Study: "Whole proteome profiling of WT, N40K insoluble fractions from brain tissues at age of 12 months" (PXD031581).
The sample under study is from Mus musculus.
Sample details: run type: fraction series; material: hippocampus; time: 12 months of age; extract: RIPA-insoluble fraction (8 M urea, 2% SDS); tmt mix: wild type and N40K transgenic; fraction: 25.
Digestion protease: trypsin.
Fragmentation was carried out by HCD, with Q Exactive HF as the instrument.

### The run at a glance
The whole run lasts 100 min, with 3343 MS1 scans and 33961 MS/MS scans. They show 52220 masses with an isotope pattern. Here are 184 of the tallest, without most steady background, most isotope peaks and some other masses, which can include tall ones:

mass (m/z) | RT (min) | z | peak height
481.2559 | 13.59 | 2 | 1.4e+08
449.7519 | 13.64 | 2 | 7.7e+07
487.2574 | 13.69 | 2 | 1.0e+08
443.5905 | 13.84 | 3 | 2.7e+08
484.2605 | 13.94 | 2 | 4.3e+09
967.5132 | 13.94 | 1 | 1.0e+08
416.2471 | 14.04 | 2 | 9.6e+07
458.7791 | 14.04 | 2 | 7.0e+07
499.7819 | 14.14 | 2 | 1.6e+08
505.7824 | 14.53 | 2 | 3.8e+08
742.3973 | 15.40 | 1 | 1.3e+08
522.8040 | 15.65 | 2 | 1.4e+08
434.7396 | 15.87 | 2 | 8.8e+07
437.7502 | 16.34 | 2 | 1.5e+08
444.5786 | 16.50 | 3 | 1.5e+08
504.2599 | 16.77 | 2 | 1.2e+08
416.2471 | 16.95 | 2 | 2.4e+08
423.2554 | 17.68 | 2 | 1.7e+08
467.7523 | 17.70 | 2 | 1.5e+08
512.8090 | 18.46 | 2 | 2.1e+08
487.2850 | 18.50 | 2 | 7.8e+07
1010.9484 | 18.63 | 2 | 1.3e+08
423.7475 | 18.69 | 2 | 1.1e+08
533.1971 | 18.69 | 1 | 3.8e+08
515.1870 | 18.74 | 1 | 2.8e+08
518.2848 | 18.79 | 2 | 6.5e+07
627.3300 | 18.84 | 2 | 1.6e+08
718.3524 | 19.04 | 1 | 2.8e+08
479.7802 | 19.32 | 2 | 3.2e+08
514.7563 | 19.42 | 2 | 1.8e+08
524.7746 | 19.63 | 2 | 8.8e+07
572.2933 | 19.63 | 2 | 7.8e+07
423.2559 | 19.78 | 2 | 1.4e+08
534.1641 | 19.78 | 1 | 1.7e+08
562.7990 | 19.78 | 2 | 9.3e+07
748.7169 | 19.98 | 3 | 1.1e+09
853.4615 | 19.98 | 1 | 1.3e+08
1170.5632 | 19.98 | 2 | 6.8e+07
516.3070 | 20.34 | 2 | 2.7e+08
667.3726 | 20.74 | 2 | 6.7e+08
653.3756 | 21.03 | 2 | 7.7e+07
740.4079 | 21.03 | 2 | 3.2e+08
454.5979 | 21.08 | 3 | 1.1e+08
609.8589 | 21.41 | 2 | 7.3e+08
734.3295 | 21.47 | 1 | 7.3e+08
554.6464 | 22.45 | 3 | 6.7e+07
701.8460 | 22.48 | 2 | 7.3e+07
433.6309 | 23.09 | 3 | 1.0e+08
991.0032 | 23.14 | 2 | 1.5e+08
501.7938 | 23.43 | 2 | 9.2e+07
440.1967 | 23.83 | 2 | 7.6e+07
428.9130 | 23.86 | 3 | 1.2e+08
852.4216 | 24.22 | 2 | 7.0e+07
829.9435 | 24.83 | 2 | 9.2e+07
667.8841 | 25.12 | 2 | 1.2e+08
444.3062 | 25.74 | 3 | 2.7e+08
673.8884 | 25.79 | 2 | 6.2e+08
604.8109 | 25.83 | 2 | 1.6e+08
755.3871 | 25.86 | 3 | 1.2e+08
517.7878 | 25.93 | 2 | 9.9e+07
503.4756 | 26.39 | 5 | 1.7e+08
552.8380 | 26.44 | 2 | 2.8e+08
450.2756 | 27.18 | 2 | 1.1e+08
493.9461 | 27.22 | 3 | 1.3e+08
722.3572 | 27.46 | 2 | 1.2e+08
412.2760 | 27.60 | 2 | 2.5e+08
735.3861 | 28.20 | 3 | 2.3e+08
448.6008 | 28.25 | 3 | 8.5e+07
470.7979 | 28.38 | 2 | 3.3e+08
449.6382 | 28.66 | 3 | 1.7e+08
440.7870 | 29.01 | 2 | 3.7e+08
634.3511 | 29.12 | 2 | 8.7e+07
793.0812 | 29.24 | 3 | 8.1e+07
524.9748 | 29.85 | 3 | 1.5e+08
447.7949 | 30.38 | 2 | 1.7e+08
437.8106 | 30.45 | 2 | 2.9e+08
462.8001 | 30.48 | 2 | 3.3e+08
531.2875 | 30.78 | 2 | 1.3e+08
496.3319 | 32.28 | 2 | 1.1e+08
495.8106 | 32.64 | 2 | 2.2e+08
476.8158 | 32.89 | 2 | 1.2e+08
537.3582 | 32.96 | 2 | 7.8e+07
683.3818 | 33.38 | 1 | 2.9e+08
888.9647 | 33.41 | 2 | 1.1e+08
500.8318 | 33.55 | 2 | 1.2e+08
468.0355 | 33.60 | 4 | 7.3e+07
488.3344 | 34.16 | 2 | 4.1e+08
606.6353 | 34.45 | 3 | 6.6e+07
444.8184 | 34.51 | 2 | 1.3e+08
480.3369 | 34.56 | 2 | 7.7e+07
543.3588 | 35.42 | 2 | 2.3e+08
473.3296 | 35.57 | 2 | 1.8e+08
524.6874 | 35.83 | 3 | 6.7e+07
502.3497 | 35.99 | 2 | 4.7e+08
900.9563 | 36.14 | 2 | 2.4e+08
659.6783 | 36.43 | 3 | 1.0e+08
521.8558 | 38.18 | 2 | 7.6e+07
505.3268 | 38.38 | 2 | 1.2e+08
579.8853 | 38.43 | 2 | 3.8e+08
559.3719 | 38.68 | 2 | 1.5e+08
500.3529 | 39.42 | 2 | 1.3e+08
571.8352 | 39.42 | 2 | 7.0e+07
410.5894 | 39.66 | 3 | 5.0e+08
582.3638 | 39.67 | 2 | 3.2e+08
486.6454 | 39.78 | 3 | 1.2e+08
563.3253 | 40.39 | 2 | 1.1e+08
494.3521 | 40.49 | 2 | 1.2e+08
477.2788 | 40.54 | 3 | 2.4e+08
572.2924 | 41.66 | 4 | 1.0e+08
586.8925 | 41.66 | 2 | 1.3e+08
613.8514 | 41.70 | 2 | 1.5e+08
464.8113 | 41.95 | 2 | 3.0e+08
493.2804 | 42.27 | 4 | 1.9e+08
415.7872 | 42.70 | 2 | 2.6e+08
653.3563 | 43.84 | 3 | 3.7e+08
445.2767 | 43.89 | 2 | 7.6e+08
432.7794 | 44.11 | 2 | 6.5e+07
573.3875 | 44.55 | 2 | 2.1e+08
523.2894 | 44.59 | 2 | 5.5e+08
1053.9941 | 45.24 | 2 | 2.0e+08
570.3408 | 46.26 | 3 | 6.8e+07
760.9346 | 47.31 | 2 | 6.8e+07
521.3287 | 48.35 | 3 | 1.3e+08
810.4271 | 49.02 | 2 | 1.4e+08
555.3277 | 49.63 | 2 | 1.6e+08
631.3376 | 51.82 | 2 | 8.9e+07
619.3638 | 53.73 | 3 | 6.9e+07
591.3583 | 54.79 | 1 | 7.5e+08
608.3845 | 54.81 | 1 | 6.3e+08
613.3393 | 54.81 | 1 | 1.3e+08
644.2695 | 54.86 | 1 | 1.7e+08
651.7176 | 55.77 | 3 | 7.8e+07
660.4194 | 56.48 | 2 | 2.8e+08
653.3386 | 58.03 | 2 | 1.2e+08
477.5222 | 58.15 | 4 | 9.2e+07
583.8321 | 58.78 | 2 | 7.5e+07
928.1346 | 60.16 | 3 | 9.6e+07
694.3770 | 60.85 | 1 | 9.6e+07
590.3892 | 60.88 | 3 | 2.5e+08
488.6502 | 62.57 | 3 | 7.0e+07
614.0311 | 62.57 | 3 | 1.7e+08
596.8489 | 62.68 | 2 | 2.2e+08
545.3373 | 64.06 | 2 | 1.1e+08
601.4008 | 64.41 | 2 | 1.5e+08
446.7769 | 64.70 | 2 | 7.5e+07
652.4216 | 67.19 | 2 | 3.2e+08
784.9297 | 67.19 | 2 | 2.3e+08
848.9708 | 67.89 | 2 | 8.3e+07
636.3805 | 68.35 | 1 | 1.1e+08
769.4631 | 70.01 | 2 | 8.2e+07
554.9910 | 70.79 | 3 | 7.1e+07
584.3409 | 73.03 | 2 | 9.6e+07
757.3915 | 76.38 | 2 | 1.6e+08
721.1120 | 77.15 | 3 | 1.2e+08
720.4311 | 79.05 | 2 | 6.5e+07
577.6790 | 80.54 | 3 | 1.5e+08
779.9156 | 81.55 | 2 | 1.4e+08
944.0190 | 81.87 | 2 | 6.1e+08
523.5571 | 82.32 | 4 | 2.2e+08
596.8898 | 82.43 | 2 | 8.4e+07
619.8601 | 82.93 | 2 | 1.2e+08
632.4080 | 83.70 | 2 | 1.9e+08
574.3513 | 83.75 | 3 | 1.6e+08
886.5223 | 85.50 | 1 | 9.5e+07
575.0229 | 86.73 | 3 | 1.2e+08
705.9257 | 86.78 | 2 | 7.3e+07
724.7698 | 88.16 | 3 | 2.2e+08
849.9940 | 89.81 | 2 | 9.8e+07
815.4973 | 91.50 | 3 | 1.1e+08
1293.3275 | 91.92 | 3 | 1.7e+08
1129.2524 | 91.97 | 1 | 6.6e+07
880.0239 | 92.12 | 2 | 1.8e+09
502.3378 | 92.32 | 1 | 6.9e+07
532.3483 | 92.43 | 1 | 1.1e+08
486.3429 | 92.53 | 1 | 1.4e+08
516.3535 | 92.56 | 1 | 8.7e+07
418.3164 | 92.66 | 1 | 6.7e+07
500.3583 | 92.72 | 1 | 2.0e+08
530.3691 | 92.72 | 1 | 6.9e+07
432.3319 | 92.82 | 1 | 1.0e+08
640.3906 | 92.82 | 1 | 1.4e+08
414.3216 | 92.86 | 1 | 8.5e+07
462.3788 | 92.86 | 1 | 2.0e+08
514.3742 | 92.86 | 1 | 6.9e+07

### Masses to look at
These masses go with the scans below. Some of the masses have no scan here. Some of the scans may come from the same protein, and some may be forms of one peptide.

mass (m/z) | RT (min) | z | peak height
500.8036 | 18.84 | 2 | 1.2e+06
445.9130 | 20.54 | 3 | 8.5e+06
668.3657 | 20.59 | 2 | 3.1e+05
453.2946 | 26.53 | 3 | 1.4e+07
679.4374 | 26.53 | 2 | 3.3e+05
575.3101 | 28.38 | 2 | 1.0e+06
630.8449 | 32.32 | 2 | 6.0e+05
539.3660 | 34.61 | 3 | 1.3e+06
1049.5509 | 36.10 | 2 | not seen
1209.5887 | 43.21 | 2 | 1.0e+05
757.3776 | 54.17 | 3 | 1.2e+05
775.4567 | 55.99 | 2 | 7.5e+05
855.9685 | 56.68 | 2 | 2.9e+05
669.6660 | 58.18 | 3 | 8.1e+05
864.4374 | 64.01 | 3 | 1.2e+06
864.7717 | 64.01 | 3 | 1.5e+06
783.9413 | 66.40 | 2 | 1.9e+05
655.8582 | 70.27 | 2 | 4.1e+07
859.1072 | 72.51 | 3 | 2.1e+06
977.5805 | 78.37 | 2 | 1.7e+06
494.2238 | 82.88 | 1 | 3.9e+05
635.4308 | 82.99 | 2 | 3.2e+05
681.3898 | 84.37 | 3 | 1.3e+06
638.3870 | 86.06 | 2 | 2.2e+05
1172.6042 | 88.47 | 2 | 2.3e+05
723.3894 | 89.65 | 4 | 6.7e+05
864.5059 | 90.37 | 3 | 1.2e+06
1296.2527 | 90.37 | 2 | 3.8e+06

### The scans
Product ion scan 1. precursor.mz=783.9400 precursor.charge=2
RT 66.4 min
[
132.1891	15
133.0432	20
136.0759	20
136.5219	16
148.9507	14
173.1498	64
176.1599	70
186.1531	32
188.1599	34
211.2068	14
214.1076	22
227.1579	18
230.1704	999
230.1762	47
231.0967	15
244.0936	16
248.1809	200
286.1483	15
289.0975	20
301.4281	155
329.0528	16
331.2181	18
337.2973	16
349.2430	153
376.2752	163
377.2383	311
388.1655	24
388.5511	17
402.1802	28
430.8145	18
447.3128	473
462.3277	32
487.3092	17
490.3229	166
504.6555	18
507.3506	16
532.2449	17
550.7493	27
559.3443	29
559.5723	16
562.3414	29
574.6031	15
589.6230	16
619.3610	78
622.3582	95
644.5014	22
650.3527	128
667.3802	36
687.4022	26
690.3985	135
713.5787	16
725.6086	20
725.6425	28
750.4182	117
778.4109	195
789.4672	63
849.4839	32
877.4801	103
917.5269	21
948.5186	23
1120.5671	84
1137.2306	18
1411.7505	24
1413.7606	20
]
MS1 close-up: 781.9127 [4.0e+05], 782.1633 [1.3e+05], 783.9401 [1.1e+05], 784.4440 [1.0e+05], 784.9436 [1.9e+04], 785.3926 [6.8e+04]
Matches: {"[TMT6plex]-FLC[Carbamidomethyl]QVAGDAK[TMT6plex]": 0.99}
From: Neural cell adhesion molecule 1 (Ncam1, P13595)
Assignments:
  230.1704 cleaved tag
  447.3128 y2
  377.2383 b1
  778.4109 b4
  490.3229 b2
  376.2752 y1
  349.2430 a1
  690.3985 y5
  650.3527 b3
  750.4182 a4
  877.4801 b5
  622.3582 a3
  1120.5671 b8
  619.3610 y4
  789.4672 y6
  462.3277 a2
  849.4839 a5
  562.3414 y3
  402.1802 LC[Carbamidomethyl]Q internal
  388.1655 C[Carbamidomethyl]QV internal
  948.5186 b6
  917.5269 y7
  289.0975 C[Carbamidomethyl]Q internal
  133.0432 immonium C(cam)
  244.0936 AGD internal

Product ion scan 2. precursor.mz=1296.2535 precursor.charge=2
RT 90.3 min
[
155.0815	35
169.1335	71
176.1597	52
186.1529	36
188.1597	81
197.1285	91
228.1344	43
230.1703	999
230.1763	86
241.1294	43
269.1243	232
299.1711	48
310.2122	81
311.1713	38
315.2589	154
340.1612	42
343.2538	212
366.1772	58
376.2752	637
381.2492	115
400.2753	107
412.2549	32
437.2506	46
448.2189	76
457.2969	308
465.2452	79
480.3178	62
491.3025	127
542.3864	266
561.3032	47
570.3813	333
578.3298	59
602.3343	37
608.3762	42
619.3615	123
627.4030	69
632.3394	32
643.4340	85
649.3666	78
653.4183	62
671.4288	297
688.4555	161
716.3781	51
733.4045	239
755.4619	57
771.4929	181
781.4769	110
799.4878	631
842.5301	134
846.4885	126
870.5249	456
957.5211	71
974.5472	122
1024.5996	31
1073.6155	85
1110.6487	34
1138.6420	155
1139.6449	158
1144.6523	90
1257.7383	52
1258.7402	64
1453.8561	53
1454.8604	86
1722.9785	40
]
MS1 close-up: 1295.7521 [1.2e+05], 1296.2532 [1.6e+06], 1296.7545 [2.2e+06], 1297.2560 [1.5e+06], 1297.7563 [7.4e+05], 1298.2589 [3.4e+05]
Matches: {"[TMT6plex]-LGGLTQAPGNPVLAVQINQDK[TMT6plex]": 0.99}
From: Splicing factor U2AF 65 kDa subunit (U2af2, P26369)
Assignments:
  230.1703 cleaved tag
  376.2752 y1
  799.4878 b6
  870.5249 b7
  570.3813 b4
  457.2969 b3
  671.4288 b5
  542.3864 a4
  733.4045 y4
  269.1243 PGN internal
  343.2538 b1
  771.4929 a6
  1139.6449 b10 isotope
  1138.6420 b10
  315.2589 a1
  842.5301 a7
  491.3025 y2
  846.4885 y5
  619.3615 y3
  974.5472 y6
  381.2492 PVLA internal
  781.4769 b6-H2O
  400.2753 b2
  197.1285 PV internal
  1144.6523 y8
  1454.8604 y11 isotope
  643.4340 a5
  1073.6155 y7
  310.2122 PVL internal
  465.2452 PGNPV internal
  169.1335 PV-CO internal
  957.5211 y6-NH3
  1258.7402 y9 isotope
  480.3178 PVLAV internal
  653.4183 b5-H2O
  578.3298 PGNPVL internal
  366.1772 PGNP internal
  1453.8561 y11
  1257.7383 y9
  716.3781 y4-NH3
  299.1711 AVQ internal
  228.1344 VQ internal
  340.1612 APGN internal
  608.3762 PVLAVQ internal
  311.1713 NPV internal
  602.3343 y3-NH3
  155.0815 PG internal
  1110.6487 a10
  412.2549 LAVQ internal
  1024.5996 b9

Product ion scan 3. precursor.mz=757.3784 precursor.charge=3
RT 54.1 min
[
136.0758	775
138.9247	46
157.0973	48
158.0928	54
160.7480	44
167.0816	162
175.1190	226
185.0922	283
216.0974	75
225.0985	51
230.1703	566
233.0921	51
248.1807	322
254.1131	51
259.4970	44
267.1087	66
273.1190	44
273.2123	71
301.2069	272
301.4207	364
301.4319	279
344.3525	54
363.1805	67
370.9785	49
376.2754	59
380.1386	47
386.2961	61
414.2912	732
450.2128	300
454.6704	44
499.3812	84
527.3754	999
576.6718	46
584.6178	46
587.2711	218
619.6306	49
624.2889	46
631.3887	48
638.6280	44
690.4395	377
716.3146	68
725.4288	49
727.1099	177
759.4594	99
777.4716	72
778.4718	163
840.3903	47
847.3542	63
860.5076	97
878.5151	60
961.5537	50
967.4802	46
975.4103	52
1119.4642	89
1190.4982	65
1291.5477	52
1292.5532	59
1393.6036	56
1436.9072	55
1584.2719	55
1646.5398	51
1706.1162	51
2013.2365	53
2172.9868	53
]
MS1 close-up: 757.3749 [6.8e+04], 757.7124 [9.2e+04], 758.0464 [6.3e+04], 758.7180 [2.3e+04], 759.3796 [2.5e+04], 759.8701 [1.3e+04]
Matches: {"[TMT6plex]-ALIYSTTTAGSQMEHSGMR": 0.99}
From: Isoform 2 of Pleckstrin homology domain-containing family A member 7 (Plekha7, Q3UIL6-2) (or a close relative)
Assignments:
  527.3754 b3
  136.0758 immonium Y
  414.2912 b2
  230.1703 cleaved tag
  690.4395 b4
  450.2128 y4
  301.2069 b1
  175.1190 y1
  587.2711 y5
  759.4594 b5-H2O
  860.5076 b6-H2O
  1119.4642 y10
  499.3812 a3
  216.0974 SQ internal
  777.4716 b5
  273.2123 a1
  716.3146 y6
  363.1805 y3
  267.1087 EH internal
  1190.4982 y11
  847.3542 y7
  386.2961 a2
  878.5151 b6
  1292.5532 y12 isotope
  158.0928 y1-NH3
  1291.5477 y12
  975.4103 y8
  225.0985 HS internal
  961.5537 b7-H2O
  273.1190 GSQ internal

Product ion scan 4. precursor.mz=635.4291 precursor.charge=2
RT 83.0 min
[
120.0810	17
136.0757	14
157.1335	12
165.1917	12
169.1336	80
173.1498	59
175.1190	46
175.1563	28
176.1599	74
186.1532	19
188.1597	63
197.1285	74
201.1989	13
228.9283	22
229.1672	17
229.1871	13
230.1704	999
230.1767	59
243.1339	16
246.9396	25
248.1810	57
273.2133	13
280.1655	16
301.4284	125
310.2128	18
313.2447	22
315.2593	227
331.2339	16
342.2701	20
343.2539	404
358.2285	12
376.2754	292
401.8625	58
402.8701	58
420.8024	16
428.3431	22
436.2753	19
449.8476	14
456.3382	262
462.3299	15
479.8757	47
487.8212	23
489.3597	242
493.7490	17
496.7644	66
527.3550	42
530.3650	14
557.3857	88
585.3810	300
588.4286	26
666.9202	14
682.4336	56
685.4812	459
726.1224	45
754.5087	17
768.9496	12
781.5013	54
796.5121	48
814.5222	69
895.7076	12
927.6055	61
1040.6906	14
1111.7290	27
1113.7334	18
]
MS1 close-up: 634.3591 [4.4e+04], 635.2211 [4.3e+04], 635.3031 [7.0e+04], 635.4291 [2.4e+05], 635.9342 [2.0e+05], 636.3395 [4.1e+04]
Matches: {"[TMT6plex]-LLEPVLK[TMT6plex]": 0.65, "[TMT6plex]-IIEPVIK[TMT6plex]": 0.15, "[TMT6plex]-ILEPVIK[TMT6plex]": 0.15}
I/L variants: identical fragment masses.
From: Proenkephalin-B (Pdyn, O35417) (or a close relative)
Assignments for the leading candidate:
  230.1704 cleaved tag
  685.4812 y4
  343.2539 b1
  585.3810 b3
  376.2754 y1
  456.3382 b2
  489.3597 y2
  315.2593 a1
  557.3857 a3
  169.1336 PV-CO internal
  197.1285 PV internal
  814.5222 y5
  927.6055 y6
  682.4336 b4
  781.5013 b5
  796.5121 y5-H2O
  588.4286 y3
  428.3431 a2
  310.2128 PVL internal
  243.1339 LE internal

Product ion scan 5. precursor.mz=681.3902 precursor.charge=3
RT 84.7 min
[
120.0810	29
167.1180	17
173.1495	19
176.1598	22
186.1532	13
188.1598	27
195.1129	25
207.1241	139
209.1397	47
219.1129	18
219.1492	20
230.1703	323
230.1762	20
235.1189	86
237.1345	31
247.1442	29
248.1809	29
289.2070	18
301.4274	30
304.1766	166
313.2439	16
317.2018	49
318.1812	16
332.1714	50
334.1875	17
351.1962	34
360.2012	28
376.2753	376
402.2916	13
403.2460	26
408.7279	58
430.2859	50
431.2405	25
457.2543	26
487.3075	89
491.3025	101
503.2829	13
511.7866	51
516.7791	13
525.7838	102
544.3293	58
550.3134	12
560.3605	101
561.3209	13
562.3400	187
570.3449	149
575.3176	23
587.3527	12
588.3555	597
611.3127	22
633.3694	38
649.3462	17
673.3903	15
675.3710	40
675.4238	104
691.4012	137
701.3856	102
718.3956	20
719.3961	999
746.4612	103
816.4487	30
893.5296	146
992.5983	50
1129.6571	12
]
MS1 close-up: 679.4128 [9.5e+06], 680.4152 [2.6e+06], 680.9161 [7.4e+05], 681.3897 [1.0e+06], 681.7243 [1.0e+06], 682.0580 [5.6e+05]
Matches: {"[TMT6plex]-SLGTMPPHVFAIADK[TMT6plex]": 0.99}
From: Unconventional myosin-VI (Myo6, Q64331)
Assignments:
  719.3961 b5
  588.3555 b4
  376.2753 y1
  230.1703 cleaved tag
  562.3400 y3
  570.3449 b4-H2O
  893.5296 y6
  207.1241 PH-CO internal
  691.4012 a5
  675.4238 y4
  746.4612 y5
  525.7838 b8++
  701.3856 b5-H2O
  491.3025 y2
  560.3605 a4
  487.3075 b3
  235.1189 PH internal
  544.3293 y3-H2O
  992.5983 y7
  332.1714 PPH internal
  430.2859 b2
  317.2018 b1
  209.1397 HV-CO internal
  675.3710 b11-H2O++
  237.1345 HV internal
  816.4487 b6
  120.0810 immonium F
  247.1442 VF internal
  195.1129 PP internal
  431.2405 PPHV internal
  575.3176 b9++
  219.1492 VF-CO internal
  219.1129 FA internal
  289.2070 a1
  649.3462 PPHVFA internal
  334.1875 PHV internal
  167.1180 PP-CO internal
  318.1812 VFA internal
  516.7791 b8-H2O++
  402.2916 a2
  1129.6571 y8

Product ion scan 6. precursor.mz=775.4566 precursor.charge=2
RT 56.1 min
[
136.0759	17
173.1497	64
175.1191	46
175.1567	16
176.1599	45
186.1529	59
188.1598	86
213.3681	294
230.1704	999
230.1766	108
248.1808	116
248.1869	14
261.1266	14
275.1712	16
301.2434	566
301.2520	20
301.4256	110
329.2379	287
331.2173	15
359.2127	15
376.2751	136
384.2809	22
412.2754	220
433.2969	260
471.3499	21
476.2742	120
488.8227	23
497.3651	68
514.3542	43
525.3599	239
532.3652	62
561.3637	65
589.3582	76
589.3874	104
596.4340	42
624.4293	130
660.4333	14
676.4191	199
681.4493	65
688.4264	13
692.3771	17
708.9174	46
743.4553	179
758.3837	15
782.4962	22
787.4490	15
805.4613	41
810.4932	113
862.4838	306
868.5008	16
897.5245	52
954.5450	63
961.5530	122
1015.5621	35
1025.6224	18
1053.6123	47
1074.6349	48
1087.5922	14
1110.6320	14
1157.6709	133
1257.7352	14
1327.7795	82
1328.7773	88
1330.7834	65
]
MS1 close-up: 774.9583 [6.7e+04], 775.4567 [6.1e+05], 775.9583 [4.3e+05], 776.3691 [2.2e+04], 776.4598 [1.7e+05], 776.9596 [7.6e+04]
Matches: {"[TMT6plex]-VM[Oxidation]LVGESGVGK[TMT6plex]": 0.99}
From: GTP-binding protein REM 2 (Rem2, Q8VEL9)
Assignments:
  230.1704 cleaved tag
  301.2434 a1
  862.4838 y7
  329.2379 b1
  433.2969 y2
  525.3599 b3-CH4SO
  412.2754 b2-CH4SO
  676.4191 y5
  743.4553 parent-CH4SO++
  376.2751 y1
  1157.6709 y10-CH4SO
  624.4293 b4-CH4SO
  961.5530 y8
  476.2742 b2
  810.4932 b6-CH4SO
  589.3874 y4
  589.3582 b3
  561.3637 a3
  681.4493 b5-CH4SO
  954.5450 b8-CH4SO
  532.3652 y3
  897.5245 b7-CH4SO
  1074.6349 y9
  1053.6123 b9-CH4SO
  514.3542 y3-H2O
  805.4613 y6
  787.4490 y6-H2O
  660.4333 a4
  1110.6320 b10-CH4SO
  688.4264 b4

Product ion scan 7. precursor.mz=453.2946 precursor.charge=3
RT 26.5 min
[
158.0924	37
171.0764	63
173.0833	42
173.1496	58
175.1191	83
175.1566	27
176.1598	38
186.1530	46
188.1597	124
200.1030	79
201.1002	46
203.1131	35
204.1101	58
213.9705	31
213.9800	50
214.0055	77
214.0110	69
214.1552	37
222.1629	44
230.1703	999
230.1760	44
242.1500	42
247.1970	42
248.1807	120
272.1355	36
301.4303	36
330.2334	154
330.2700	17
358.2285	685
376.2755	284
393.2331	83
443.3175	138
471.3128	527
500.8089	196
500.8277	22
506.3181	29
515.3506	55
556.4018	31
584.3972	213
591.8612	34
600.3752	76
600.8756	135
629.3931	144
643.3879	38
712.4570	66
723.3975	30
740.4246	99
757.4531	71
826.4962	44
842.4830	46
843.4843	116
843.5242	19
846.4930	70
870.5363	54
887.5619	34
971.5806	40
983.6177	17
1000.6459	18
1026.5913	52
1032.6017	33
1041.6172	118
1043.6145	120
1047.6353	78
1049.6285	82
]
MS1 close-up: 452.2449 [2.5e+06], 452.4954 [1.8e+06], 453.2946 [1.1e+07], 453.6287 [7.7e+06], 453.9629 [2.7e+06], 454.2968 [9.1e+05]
Matches: {"[TMT6plex]-QILQNRK[TMT6plex]": 0.99}
From: Unconventional myosin-VI (Myo6, Q64331)
Assignments:
  230.1703 cleaved tag
  358.2285 b1
  471.3128 b2
  376.2755 y1
  584.3972 b3
  330.2334 a1
  629.3931 y3-NH3
  443.3175 a2
  757.4531 y4-NH3
  712.4570 b4
  515.3506 y2-NH3
  870.5363 y5-NH3
  826.4962 b5
  887.5619 y5
  556.4018 a3
  500.8277 y6++
  1000.6459 y6
  983.6177 y6-NH3

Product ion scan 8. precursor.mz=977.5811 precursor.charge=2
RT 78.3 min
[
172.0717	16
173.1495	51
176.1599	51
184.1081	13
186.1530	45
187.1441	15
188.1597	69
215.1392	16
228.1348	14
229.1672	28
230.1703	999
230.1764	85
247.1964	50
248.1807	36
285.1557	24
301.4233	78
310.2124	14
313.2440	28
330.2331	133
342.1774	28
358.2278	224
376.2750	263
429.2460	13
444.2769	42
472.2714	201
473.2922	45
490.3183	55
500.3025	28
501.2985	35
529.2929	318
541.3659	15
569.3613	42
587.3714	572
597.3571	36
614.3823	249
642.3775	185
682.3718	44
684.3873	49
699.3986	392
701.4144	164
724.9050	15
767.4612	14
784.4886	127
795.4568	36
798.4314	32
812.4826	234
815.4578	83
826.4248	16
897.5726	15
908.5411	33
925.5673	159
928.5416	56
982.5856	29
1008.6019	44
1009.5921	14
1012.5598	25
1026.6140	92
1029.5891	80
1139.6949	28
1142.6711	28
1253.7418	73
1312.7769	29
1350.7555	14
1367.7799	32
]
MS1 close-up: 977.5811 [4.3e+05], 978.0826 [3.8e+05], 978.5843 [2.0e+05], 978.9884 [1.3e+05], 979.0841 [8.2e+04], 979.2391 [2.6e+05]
Matches: {"[TMT6plex]-QNGIGILTLNNPNK[TMT6plex]": 0.99}
From: Ethylmalonyl-CoA decarboxylase (Echdc1, Q9D9V3)
Assignments:
  230.1703 cleaved tag
  587.3714 y3
  699.3986 b5
  529.2929 b3
  376.2750 y1
  614.3823 a4
  812.4826 b6
  358.2278 b1
  472.2714 b2
  642.3775 b4
  701.4144 y4
  925.5673 b7
  330.2331 a1
  784.4886 a6
  1026.6140 b8
  815.4578 y5
  1029.5891 y7
  1253.7418 b10
  928.5416 y6
  490.3183 y2
  684.3873 y4-NH3
  473.2922 y2-NH3
  1008.6019 b8-H2O
  682.3718 b5-NH3
  444.2769 a2
  569.3613 y3-H2O
  795.4568 b6-NH3
  501.2985 a3
  908.5411 b7-NH3
  798.4314 y5-NH3
  1367.7799 b11
  1312.7769 y10
  342.1774 LNN internal
  1139.6949 b9
  1142.6711 y8
  1012.5598 y7-NH3
  285.1557 NGI internal
  215.1392 LT internal
  172.0717 NG internal
  187.1441 LT-CO internal
  897.5726 a7
  228.1348 LN internal
  1350.7555 b11-NH3
  1009.5921 b8-NH3

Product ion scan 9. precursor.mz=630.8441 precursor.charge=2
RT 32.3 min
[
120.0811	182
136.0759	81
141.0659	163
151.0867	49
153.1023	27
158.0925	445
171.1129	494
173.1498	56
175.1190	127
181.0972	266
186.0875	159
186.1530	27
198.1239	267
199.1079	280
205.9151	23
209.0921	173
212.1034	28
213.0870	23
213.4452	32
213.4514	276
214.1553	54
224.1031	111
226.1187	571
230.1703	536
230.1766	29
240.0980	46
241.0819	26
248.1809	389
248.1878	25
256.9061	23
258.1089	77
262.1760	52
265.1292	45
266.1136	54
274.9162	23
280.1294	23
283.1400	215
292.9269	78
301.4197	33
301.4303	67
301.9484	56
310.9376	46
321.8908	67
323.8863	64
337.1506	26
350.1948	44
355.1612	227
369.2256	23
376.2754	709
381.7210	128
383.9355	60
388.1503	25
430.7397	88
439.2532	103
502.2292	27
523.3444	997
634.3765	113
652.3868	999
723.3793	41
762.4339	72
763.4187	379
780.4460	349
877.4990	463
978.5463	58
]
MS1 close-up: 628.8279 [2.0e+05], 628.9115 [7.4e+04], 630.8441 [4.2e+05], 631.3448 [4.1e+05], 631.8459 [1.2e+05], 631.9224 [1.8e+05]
Matches: {"NAPTPQEFK[TMT6plex]": 0.99}
From: Neural cell adhesion molecule 1 (Ncam1, P13595)
Assignments:
  652.3868 y3
  523.3444 y2
  376.2754 y1
  226.1187 PQ internal
  230.1703 cleaved tag
  171.1129 PT-CO internal
  877.4990 y5
  158.0925 a2
  763.4187 y4-NH3
  780.4460 y4
  199.1079 PT internal
  198.1239 PQ-CO internal
  181.0972 PT-H2O internal
  355.1612 PQE internal
  283.1400 b3
  120.0811 immonium F
  186.0875 b2
  381.7210 y4-H2O++
  634.3765 y3-H2O
  439.2532 y5++
  430.7397 y5-NH3++
  258.1089 QE internal
  762.4339 y4-H2O
  978.5463 y6
  266.1136 b3-NH3
  240.0980 QE-H2O internal
  265.1292 b3-H2O
  502.2292 PQEF internal
  337.1506 PQE-H2O internal

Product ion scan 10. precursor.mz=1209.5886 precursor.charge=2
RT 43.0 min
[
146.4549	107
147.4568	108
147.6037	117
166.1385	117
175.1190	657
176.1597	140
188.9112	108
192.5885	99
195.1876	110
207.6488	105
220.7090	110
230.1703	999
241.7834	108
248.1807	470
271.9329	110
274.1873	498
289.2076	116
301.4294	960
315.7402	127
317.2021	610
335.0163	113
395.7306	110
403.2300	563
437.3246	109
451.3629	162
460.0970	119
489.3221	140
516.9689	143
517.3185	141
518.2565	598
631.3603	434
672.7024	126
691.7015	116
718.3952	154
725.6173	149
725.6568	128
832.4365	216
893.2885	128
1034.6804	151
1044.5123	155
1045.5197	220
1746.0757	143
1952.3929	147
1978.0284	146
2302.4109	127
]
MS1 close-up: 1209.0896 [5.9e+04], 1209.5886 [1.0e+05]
Matches: {"[TMT6plex]-SLSNSNPDISGTPTSPDDEVR as its M+1 isotope": 0.99}
From: Dedicator of cytokinesis protein 7 (Dock7, Q8R1A4)
Assignments:
  230.1703 cleaved tag
  175.1190 y1
  317.2021 b1
  518.2565 y4
  403.2300 y3
  274.1873 y2
  631.3603 b4
  1045.5197 b8 isotope
  832.4365 b6
  1044.5123 b8
  718.3952 b5
  517.3185 b3
  489.3221 a3
  289.2076 a1

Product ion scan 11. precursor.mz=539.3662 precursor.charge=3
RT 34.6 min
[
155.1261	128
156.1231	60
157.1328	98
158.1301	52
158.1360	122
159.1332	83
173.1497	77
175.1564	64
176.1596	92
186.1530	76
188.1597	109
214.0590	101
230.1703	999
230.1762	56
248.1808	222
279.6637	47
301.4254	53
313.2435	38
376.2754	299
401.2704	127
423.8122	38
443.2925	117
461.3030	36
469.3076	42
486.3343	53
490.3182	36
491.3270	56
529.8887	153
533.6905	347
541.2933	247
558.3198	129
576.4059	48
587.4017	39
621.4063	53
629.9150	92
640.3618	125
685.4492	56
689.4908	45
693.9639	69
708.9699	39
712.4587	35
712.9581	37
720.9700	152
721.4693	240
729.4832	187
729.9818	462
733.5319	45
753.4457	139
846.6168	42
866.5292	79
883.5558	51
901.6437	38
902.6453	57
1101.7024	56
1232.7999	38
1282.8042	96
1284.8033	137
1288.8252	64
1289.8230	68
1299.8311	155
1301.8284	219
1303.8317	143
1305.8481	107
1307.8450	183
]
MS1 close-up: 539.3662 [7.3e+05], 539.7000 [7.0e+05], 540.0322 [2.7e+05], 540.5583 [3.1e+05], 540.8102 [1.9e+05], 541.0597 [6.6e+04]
Matches: {"[TMT6plex]-GRDVILK[TMT6plex]K[TMT6plex]": 0.99}
From: Neural cell adhesion molecule 1 (Ncam1, P13595)
Assignments:
  230.1703 cleaved tag
  533.6905 parent-NH3+++
  376.2754 y1
  541.2933 b3-NH3
  529.8887 y5++
  753.4457 b5-NH3
  558.3198 b3
  640.3618 b4-NH3
  443.2925 b2
  866.5292 b6-NH3
  883.5558 b6
  279.6637 b3++
  733.5319 y2
  846.6168 y3
  587.4017 y6++
  423.8122 y3++

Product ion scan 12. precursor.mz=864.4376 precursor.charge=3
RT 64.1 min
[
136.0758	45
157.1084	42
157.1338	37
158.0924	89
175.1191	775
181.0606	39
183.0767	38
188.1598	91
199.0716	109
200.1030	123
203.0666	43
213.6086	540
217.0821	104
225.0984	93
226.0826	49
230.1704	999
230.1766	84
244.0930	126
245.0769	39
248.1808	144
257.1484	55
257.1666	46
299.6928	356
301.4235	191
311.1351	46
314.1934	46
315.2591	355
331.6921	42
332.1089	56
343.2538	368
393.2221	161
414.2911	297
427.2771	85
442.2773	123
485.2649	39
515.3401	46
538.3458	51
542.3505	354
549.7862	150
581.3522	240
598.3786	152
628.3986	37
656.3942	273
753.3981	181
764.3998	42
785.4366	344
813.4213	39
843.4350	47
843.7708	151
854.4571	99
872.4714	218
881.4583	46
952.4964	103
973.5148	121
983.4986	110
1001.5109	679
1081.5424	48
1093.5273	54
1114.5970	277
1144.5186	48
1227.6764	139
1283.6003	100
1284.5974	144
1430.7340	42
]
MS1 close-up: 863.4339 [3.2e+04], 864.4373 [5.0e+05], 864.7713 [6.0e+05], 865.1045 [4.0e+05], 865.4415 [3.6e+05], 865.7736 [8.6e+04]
Matches: {"[TMT6plex]-IAQNESELISDEAQGDM[Oxidation]ALRR": 0.99}
From: Unconventional myosin-VI (Myo6, Q64331)
Assignments:
  230.1704 cleaved tag
  175.1191 y1
  1001.5109 b7
  343.2538 b1
  299.6928 y5-CH4SO++
  315.2591 a1
  542.3505 b3
  785.4366 b5
  414.2911 b2
  1114.5970 b8
  656.3942 b4
  872.4714 b6
  598.3786 y5-CH4SO
  1227.6764 b9
  244.0930 NE internal
  200.1030 AQ internal
  973.5148 a7
  983.4986 b7-H2O
  199.0716 ES-H2O internal
  217.0821 ES internal
  854.4571 b6-H2O
  158.0924 y1-NH3
  427.2771 y3-NH3
  332.1089 SDE internal
  226.0826 NE-H2O internal
  314.1934 y2-NH3
  515.3401 y4
  203.0666 SD internal
  157.1084 y1-H2O
  331.6921 y5++
  245.0769 DE internal
  628.3986 a4

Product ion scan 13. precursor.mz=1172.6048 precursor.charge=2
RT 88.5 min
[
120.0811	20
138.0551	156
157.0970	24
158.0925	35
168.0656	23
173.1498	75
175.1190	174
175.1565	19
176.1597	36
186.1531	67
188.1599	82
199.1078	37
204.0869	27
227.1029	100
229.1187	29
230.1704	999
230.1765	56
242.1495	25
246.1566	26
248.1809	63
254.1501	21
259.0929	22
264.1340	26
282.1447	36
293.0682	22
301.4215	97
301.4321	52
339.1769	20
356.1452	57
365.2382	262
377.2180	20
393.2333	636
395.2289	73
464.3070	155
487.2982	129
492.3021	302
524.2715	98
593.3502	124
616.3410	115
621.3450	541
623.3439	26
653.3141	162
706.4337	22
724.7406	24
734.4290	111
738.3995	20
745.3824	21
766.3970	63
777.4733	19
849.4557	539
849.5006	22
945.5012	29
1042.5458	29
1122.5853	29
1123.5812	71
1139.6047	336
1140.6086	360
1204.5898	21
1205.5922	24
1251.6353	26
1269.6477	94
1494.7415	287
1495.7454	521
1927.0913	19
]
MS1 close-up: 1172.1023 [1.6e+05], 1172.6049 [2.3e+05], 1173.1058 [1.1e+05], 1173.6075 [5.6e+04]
Matches: {"[TMT6plex]-YVELDPEEPPSLEELQAR as its M+1 isotope": 0.99}
From: Isoform 2 of Pleckstrin homology domain-containing family A member 7 (Plekha7, Q3UIL6-2) (or a close relative)
Assignments:
  230.1704 cleaved tag
  393.2333 b1
  621.3450 b3
  849.4557 b5
  1495.7454 y13 isotope
  1140.6086 y10 isotope
  1139.6047 y10
  492.3021 b2
  1494.7415 y13
  365.2382 a1
  175.1190 y1
  653.3141 PPSLEE internal
  464.3070 a2
  487.2982 y4
  593.3502 a3
  616.3410 y5
  734.4290 b4
  227.1029 PE internal
  524.2715 PPSLE internal
  395.2289 PPSL internal
  1123.5812 y10-NH3 isotope
  356.1452 PEE internal
  199.1078 PE-CO internal
  282.1447 PPS internal
  158.0925 y1-NH3
  945.5012 y8
  1122.5853 y10-NH3
  229.1187 VE internal
  1042.5458 y9
  264.1340 PPS-H2O internal
  246.1566 y2
  242.1495 LQ internal
  1205.5922 b8 isotope
  706.4337 a4
  259.0929 EE internal
  1204.5898 b8
  745.3824 y6

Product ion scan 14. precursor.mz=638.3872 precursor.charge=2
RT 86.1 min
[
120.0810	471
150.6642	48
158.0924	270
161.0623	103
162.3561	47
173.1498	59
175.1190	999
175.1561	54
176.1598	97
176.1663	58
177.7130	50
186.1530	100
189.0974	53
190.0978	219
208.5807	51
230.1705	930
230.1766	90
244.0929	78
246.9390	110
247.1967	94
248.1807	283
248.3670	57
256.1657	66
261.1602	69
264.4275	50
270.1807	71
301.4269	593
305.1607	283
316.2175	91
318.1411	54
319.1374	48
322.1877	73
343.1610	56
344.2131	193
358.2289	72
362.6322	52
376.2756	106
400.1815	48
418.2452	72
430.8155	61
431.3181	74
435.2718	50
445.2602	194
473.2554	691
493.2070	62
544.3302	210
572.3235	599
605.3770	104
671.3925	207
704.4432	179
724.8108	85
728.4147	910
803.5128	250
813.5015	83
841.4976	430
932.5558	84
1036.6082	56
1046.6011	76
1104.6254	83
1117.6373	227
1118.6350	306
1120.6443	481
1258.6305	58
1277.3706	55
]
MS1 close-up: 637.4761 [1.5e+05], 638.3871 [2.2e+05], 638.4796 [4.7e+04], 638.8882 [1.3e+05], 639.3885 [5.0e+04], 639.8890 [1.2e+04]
Matches: {"[TMT6plex]-NEVVGLIFR": 0.99}
From: Outer mitochondrial transmembrane helix translocase (Atad1, Q9D5T0)
Assignments:
  175.1190 y1
  230.1705 cleaved tag
  728.4147 b5
  473.2554 b2
  572.3235 b3
  120.0810 immonium F
  841.4976 b6
  305.1607 y2-NH3
  158.0924 y1-NH3
  803.5128 y7
  544.3302 a3
  671.3925 b4
  445.2602 a2
  344.2131 b1
  704.4432 y6
  605.3770 y5
  316.2175 a1
  932.5558 y8
  813.5015 a6
  322.1877 y2
  418.2452 y3-NH3
  270.1807 VGL internal
  261.1602 IF internal
  256.1657 VVG internal
  435.2718 y3

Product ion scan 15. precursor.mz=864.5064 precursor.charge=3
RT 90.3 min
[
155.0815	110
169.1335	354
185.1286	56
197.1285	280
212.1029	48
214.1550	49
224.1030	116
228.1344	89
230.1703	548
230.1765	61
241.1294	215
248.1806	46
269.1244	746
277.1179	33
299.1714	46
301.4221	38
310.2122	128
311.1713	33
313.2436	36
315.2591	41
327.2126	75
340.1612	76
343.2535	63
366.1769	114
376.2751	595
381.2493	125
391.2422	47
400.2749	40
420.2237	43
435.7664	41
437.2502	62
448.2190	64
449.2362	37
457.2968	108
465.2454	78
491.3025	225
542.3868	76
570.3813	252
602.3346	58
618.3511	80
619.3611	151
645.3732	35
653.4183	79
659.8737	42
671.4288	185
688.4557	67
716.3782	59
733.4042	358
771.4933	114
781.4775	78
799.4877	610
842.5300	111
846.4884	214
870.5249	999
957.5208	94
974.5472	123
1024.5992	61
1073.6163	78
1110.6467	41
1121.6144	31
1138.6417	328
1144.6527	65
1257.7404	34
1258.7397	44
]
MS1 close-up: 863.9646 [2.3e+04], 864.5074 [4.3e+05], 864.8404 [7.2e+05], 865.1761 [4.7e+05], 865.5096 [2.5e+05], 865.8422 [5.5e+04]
Same neutral mass as scan 2, in a different charge state and at about the same time. Recurring here: that scan's y2, y3, y4, y5, y6, y7, y8 and y9.
Matches: {"[TMT6plex]-LGGLTQAPGNPVLAVQINQDK[TMT6plex]": 0.99}
From: Splicing factor U2AF 65 kDa subunit (U2af2, P26369)
Assignments:
  870.5249 b7
  269.1244 PGN internal
  799.4877 b6
  376.2751 y1
  230.1703 cleaved tag
  733.4042 y4
  169.1335 PV-CO internal
  1138.6417 b10
  197.1285 PV internal
  570.3813 b4
  491.3025 y2
  846.4884 y5
  671.4288 b5
  619.3611 y3
  310.2122 PVL internal
  381.2493 PVLA internal
  974.5472 y6
  771.4933 a6
  366.1769 PGNP internal
  842.5300 a7
  155.0815 PG internal
  457.2968 b3
  957.5208 y6-NH3
  228.1344 VQ internal
  653.4183 b5-H2O
  781.4775 b6-H2O
  1073.6163 y7
  465.2454 PGNPV internal
  542.3868 a4
  340.1612 APGN internal
  1144.6527 y8
  343.2535 b1
  1024.5992 b9
  716.3782 y4-NH3
  602.3346 y3-NH3
  185.1286 LA internal
  212.1029 NP internal
  299.1714 AVQ internal
  1258.7397 y9 isotope
  315.2591 a1
  1110.6467 a10
  400.2749 b2
  1257.7404 y9
  311.1713 NPV internal
  1121.6144 b10-NH3

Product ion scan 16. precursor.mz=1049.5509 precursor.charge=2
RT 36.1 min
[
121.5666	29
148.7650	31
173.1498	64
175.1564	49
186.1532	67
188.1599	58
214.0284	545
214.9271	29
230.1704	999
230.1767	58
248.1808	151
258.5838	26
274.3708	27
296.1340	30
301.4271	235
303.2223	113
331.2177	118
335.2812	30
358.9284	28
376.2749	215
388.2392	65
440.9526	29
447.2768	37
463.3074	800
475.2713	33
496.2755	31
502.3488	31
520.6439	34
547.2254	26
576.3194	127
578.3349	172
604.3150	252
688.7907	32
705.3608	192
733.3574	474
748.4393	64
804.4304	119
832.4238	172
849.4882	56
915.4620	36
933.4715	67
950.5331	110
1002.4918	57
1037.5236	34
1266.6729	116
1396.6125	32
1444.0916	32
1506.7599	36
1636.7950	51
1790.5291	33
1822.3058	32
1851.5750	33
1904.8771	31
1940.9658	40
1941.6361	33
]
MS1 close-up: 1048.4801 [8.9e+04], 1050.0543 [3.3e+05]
Matches: {"[TMT6plex]-TGSEEVTSQTTGIDSK[TMT6plex]": 0.99}
From: Uncharacterized protein (1810009N02Rik, Q9D927)
Assignments:
  230.1704 cleaved tag
  463.3074 y2
  733.3574 b5
  604.3150 b4
  376.2749 y1
  705.3608 a5
  578.3349 y3
  832.4238 b6
  576.3194 a4
  804.4304 a6
  331.2177 b1
  1266.6729 y10
  303.2223 a1
  950.5331 y7
  933.4715 b7
  388.2392 b2
  748.4393 y5
  1002.4918 b8-H2O
  849.4882 y6
  447.2768 a3
  915.4620 b7-H2O
  475.2713 b3

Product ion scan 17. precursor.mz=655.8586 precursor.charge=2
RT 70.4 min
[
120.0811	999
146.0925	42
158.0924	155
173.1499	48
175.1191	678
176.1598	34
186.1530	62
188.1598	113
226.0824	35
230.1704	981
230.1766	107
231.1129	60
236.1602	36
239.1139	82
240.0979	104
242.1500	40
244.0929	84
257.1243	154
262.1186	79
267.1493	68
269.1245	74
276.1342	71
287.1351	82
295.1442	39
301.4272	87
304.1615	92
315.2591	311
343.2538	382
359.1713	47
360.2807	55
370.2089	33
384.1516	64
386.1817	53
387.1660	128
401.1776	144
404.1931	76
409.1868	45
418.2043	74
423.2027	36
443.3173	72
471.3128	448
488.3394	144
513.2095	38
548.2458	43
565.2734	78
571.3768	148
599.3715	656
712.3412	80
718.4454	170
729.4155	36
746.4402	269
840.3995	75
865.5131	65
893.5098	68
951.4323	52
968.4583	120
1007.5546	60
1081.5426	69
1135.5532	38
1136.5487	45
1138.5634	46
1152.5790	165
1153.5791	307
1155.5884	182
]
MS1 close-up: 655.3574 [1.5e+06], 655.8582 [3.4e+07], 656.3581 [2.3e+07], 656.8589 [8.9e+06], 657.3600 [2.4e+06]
Matches: {"[TMT6plex]-LQQFFNER": 0.99}
From: Unconventional myosin-VI (Myo6, Q64331)
Assignments:
  120.0811 immonium F
  230.1704 cleaved tag
  175.1191 y1
  599.3715 b3
  471.3128 b2
  343.2538 b1
  315.2591 a1
  746.4402 b4
  718.4454 a4
  158.0924 y1-NH3
  257.1243 QQ internal
  571.3768 a3
  401.1776 y3-NH3
  968.4583 y7
  304.1615 y2
  244.0929 NE internal
  287.1351 y2-NH3
  712.3412 y5
  262.1186 FN internal
  565.2734 y4
  404.1931 QQF internal
  840.3995 y6
  418.2043 y3
  443.3173 a2
  276.1342 QF internal
  267.1493 FF-CO internal
  893.5098 b5
  865.5131 a5
  1007.5546 b6
  951.4323 y7-NH3
  409.1868 FFN internal
  548.2458 y4-NH3
  295.1442 FF internal
  423.2027 QFF internal
  729.4155 b4-NH3
  226.0824 NE-H2O internal

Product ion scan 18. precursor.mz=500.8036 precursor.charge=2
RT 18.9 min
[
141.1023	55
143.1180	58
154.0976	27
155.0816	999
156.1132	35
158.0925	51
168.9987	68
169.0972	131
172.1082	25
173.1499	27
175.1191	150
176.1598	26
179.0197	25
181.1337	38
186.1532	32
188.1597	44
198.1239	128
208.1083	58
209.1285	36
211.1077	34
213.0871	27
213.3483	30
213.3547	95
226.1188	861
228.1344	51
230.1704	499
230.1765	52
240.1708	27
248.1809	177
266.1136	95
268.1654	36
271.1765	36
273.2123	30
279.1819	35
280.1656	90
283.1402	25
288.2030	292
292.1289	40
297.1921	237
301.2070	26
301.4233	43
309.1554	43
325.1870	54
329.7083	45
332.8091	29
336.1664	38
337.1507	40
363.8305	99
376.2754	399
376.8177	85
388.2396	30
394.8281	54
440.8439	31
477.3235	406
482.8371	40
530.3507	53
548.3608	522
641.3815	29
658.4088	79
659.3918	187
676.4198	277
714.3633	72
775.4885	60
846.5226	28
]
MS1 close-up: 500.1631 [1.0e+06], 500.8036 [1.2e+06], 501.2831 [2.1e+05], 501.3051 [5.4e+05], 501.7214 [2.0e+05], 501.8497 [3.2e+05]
Matches: {"GPAVQATK[TMT6plex]": 0.99}
From: Unconventional myosin-VI (Myo6, Q64331)
Assignments:
  155.0816 b2
  226.1188 b3
  548.3608 y3
  230.1704 cleaved tag
  477.3235 y2
  376.2754 y1
  676.4198 y4
  297.1921 a4
  659.3918 y4-NH3
  169.0972 PA internal
  198.1239 a3
  658.4088 y4-H2O
  775.4885 y5
  208.1083 b3-H2O
  141.1023 PA-CO internal
  325.1870 b4
  530.3507 y3-H2O
  228.1344 VQ internal
  329.7083 y4-H2O++
  268.1654 PAV internal
  846.5226 y6

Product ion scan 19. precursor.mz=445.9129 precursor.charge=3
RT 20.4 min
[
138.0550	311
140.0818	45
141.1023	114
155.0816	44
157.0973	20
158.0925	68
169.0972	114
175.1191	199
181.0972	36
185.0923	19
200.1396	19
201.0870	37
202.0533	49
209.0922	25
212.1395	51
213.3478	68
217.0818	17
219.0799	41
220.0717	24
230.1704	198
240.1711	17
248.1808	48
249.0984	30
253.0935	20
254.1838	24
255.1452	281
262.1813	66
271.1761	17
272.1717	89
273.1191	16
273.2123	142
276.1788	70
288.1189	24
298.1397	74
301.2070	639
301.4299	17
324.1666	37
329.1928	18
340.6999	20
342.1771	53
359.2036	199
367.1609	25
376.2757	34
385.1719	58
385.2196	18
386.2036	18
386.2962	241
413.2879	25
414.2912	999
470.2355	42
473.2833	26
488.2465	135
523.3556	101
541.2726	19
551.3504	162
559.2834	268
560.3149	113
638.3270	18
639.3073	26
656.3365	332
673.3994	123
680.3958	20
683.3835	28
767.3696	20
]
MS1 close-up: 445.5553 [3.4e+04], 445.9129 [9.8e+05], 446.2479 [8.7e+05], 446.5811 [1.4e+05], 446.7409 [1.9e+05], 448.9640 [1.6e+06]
Matches: {"[TMT6plex]-AIHEPAESPR": 0.99}
From: Protein ZNF365 (Znf365, Q8BG89)
Assignments:
  414.2912 b2
  301.2070 b1
  656.3365 y6
  255.1452 y2-NH3
  559.2834 y5
  386.2962 a2
  359.2036 y3
  175.1191 y1
  230.1704 cleaved tag
  551.3504 b3
  273.2123 a1
  488.2465 y4
  141.1023 PA-CO internal
  169.0972 PA internal
  523.3556 a3
  272.1717 y2
  298.1397 EPA internal
  276.1788 b3++
  158.0925 y1-NH3
  385.1719 PAES internal
  342.1771 y3-NH3
  470.2355 y4-H2O
  201.0870 AE internal
  639.3073 y6-NH3
  288.1189 AES internal
  680.3958 b4
  157.0973 SP-CO internal
  340.6999 b4++
  767.3696 y7-H2O
  541.2726 y5-H2O
  185.0923 SP internal
  638.3270 y6-H2O
  217.0818 ES internal

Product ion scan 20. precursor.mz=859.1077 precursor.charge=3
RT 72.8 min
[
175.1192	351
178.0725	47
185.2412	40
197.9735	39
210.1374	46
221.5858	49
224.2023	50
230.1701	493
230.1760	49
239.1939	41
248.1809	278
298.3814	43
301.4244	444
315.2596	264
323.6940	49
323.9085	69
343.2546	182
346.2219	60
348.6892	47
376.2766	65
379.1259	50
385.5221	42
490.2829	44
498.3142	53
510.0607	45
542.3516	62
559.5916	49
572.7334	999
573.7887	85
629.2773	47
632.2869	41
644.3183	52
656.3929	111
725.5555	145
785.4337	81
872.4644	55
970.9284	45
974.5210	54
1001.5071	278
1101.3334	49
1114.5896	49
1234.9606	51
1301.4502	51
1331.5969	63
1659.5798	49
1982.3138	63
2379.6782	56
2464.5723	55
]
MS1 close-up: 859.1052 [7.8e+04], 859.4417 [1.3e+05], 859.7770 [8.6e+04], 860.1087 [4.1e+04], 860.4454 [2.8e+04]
Against scan 12, the neutral mass is about 15.99 Da lighter. Shared peaks include that scan's b1, b3, b4, b5, b6, b7, b8 and y1. Shifted by that mass, divided by the ion's charge: that scan's y5++ to 323.6940.
Matches: {"[TMT6plex]-IAQNESELISDEAQGDMALRR": 0.99}
From: Unconventional myosin-VI (Myo6, Q64331)
Assignments:
  230.1701 cleaved tag
  175.1192 y1
  1001.5071 b7
  315.2596 a1
  343.2546 b1
  656.3929 b4
  573.7887 y10++
  785.4337 b5
  1331.5969 y12-NH3
  542.3516 b3
  872.4644 b6
  498.3142 y4-NH3
  1114.5896 b8
  323.6940 y5++

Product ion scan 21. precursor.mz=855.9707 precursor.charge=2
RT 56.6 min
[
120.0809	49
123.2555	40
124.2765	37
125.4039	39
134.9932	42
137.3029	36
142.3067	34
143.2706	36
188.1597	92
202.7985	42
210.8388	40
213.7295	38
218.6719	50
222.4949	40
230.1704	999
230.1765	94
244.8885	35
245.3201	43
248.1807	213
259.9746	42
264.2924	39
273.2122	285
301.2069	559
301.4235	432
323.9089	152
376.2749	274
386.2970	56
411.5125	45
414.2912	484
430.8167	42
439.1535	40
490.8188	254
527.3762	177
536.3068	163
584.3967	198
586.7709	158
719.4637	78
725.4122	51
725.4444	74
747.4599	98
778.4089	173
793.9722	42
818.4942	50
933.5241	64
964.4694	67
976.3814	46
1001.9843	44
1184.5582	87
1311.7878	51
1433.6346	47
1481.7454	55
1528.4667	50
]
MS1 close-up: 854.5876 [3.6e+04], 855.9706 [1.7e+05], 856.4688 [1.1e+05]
Matches: {"[TMT6plex]-ALLGYADNQC[Carbamidomethyl]K[TMT6plex]": 0.99}
From: Glyoxalase domain-containing protein 4 (Glod4, Q9CPV4)
Assignments:
  230.1704 cleaved tag
  301.2069 b1
  414.2912 b2
  273.2122 a1
  376.2749 y1
  584.3967 b4
  527.3762 b3
  778.4089 y4
  536.3068 y2
  747.4599 b5
  1184.5582 y8
  719.4637 a5
  964.4694 y6
  933.5241 b7
  386.2970 a2
  818.4942 b6

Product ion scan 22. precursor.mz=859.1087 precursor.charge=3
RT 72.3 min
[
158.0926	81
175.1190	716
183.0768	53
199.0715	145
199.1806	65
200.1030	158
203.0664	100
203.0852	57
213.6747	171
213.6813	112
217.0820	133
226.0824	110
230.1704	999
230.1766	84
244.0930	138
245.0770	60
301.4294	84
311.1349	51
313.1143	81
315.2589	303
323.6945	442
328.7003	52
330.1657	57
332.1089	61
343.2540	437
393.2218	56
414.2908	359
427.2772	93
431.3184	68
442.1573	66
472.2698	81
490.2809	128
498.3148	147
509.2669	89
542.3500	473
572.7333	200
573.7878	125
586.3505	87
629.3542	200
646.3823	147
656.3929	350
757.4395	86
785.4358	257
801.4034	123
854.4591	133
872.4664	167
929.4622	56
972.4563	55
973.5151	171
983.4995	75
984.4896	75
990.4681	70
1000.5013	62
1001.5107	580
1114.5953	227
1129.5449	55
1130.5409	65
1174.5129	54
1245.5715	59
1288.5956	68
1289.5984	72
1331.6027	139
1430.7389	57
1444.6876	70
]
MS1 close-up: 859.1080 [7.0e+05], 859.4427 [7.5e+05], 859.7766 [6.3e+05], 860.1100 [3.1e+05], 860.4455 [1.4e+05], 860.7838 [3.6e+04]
Same precursor as scan 20. The peaks in common include scan 20's b4, b5, b6, b7, b8, y1, y5++ and y10++.
Matches: {"[TMT6plex]-IAQNESELISDEAQGDMALRR": 0.99}
From: Unconventional myosin-VI (Myo6, Q64331)
Assignments:
  230.1704 cleaved tag
  175.1190 y1
  1001.5107 b7
  542.3500 b3
  323.6945 y5++
  343.2540 b1
  414.2908 b2
  656.3929 b4
  315.2589 a1
  785.4358 b5
  1114.5953 b8
  629.3542 y5-NH3
  973.5151 a7
  872.4664 b6
  200.1030 AQ internal
  498.3148 y4-NH3
  646.3823 y5
  199.0715 ES-H2O internal
  1331.6027 y12-NH3
  244.0930 NE internal
  217.0820 ES internal
  854.4591 b6-H2O
  573.7878 y10++
  801.4034 y7-NH3
  226.0824 NE-H2O internal
  203.0664 SD internal
  427.2772 y3-NH3
  509.2669 y9++
  757.4395 a5
  158.0926 y1-NH3
  472.2698 MALR internal
  984.4896 b7-NH3
  983.4995 b7-H2O
  1444.6876 y13-NH3
  1130.5409 y10-NH3 isotope
  1000.5013 y9-NH3
  332.1089 SDE internal
  245.0770 DE internal
  330.1657 SEL internal
  203.0852 MA internal
  929.4622 y8-NH3
  1129.5449 y10-NH3

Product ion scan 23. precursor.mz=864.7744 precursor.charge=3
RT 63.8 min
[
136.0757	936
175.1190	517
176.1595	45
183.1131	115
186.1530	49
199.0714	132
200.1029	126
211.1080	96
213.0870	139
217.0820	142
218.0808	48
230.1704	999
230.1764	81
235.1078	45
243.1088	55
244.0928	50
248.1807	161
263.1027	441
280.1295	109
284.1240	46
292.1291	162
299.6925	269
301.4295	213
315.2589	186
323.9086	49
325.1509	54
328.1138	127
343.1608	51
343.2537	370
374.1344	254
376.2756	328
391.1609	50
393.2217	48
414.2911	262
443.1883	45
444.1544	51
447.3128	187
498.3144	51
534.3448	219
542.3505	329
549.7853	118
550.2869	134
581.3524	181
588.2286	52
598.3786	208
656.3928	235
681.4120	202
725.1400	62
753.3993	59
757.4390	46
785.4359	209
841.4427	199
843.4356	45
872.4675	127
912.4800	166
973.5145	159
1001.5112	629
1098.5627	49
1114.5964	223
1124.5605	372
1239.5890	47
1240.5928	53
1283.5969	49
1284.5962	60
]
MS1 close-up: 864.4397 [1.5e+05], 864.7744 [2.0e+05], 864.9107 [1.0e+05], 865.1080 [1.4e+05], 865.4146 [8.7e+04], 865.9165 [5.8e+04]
Matches: {"[TMT6plex]-IAQNESELISDEAQGDM[Oxidation]ALRR as its M+1 isotope": 0.90}
From: Unconventional myosin-VI (Myo6, Q64331)
Assignments:
  230.1704 cleaved tag
  1001.5112 b7
  175.1190 y1
  343.2537 b1
  542.3505 b3
  414.2911 b2
  656.3928 b4
  1114.5964 b8
  785.4359 b5
  598.3786 y5-CH4SO
  315.2589 a1
  973.5145 a7
  872.4675 b6
  498.3144 y4-NH3
  1098.5627 y10-CH4SO
  757.4390 a5
  443.1883 AQNE internal

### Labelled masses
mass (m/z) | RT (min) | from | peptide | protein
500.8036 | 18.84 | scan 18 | GPAVQATK[TMT6plex] | Myo6
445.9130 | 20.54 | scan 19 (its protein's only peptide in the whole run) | [TMT6plex]-AIHEPAESPR | Znf365 (rests on one peptide)
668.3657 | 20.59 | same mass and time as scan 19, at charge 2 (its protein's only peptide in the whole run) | [TMT6plex]-AIHEPAESPR | Znf365 (rests on one peptide)
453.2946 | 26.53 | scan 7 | [TMT6plex]-QILQNRK[TMT6plex] | Myo6
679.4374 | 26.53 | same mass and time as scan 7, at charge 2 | [TMT6plex]-QILQNRK[TMT6plex] | Myo6
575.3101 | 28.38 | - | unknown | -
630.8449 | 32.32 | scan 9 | NAPTPQEFK[TMT6plex] | Ncam1
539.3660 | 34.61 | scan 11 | [TMT6plex]-GRDVILK[TMT6plex]K[TMT6plex] | Ncam1
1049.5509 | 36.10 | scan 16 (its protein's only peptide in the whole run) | [TMT6plex]-TGSEEVTSQTTGIDSK[TMT6plex] | Uncharacterized protein (Q9D927) (rests on one peptide)
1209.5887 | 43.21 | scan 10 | [TMT6plex]-SLSNSNPDISGTPTSPDDEVR as its M+1 isotope | Dock7
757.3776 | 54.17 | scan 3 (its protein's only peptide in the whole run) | [TMT6plex]-ALIYSTTTAGSQMEHSGMR | Plekha7 (or a close relative) (rests on one peptide)
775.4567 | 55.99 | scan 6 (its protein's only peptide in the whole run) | [TMT6plex]-VM[Oxidation]LVGESGVGK[TMT6plex] | Rem2 (rests on one peptide)
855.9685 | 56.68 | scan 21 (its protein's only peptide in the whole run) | [TMT6plex]-ALLGYADNQC[Carbamidomethyl]K[TMT6plex] | Glod4 (rests on one peptide)
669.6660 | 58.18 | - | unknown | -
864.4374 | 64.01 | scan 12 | [TMT6plex]-IAQNESELISDEAQGDM[Oxidation]ALRR | Myo6
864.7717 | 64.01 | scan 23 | [TMT6plex]-IAQNESELISDEAQGDM[Oxidation]ALRR as its M+1 isotope | Myo6
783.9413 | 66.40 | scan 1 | [TMT6plex]-FLC[Carbamidomethyl]QVAGDAK[TMT6plex] | Ncam1
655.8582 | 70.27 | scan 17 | [TMT6plex]-LQQFFNER | Myo6
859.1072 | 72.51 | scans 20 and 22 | [TMT6plex]-IAQNESELISDEAQGDMALRR | Myo6
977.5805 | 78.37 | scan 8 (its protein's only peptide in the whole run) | [TMT6plex]-QNGIGILTLNNPNK[TMT6plex] | Echdc1 (rests on one peptide)
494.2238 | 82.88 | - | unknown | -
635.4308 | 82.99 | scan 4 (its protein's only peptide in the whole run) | [TMT6plex]-LLEPVLK[TMT6plex] (I or L uncertain) | Pdyn (or a close relative) (rests on one peptide)
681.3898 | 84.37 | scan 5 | [TMT6plex]-SLGTMPPHVFAIADK[TMT6plex] | Myo6
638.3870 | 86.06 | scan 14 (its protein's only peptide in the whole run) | [TMT6plex]-NEVVGLIFR | Atad1 (rests on one peptide)
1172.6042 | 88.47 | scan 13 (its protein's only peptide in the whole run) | [TMT6plex]-YVELDPEEPPSLEELQAR as its M+1 isotope | Plekha7 (or a close relative) (rests on one peptide)
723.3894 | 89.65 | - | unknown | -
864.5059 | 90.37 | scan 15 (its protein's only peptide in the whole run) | [TMT6plex]-LGGLTQAPGNPVLAVQINQDK[TMT6plex] | U2af2 (rests on one peptide)
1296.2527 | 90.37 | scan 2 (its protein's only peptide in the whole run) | [TMT6plex]-LGGLTQAPGNPVLAVQINQDK[TMT6plex] | U2af2 (rests on one peptide)

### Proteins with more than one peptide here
- Scans 1, 9 and 11: 3 peptides of Neural cell adhesion molecule 1 (Ncam1, P13595). These scans cover residues 39-48, 122-130 and 155-162 of its 1115 residues.
- Scans 3 and 13: 2 peptides of Isoform 2 of Pleckstrin homology domain-containing family A member 7 (Plekha7, Q3UIL6-2). These scans cover residues 239-257 and 1181-1198 of its 1266 residues. Each could also come from a close relative.
- Scans 5, 7, 12, 17, 18, 20, 22 and 23: 5 peptides of Unconventional myosin-VI (Myo6, Q64331). These scans cover residues 119-133, 290-296, 480-487 and 1016-1044 of its 1262 residues.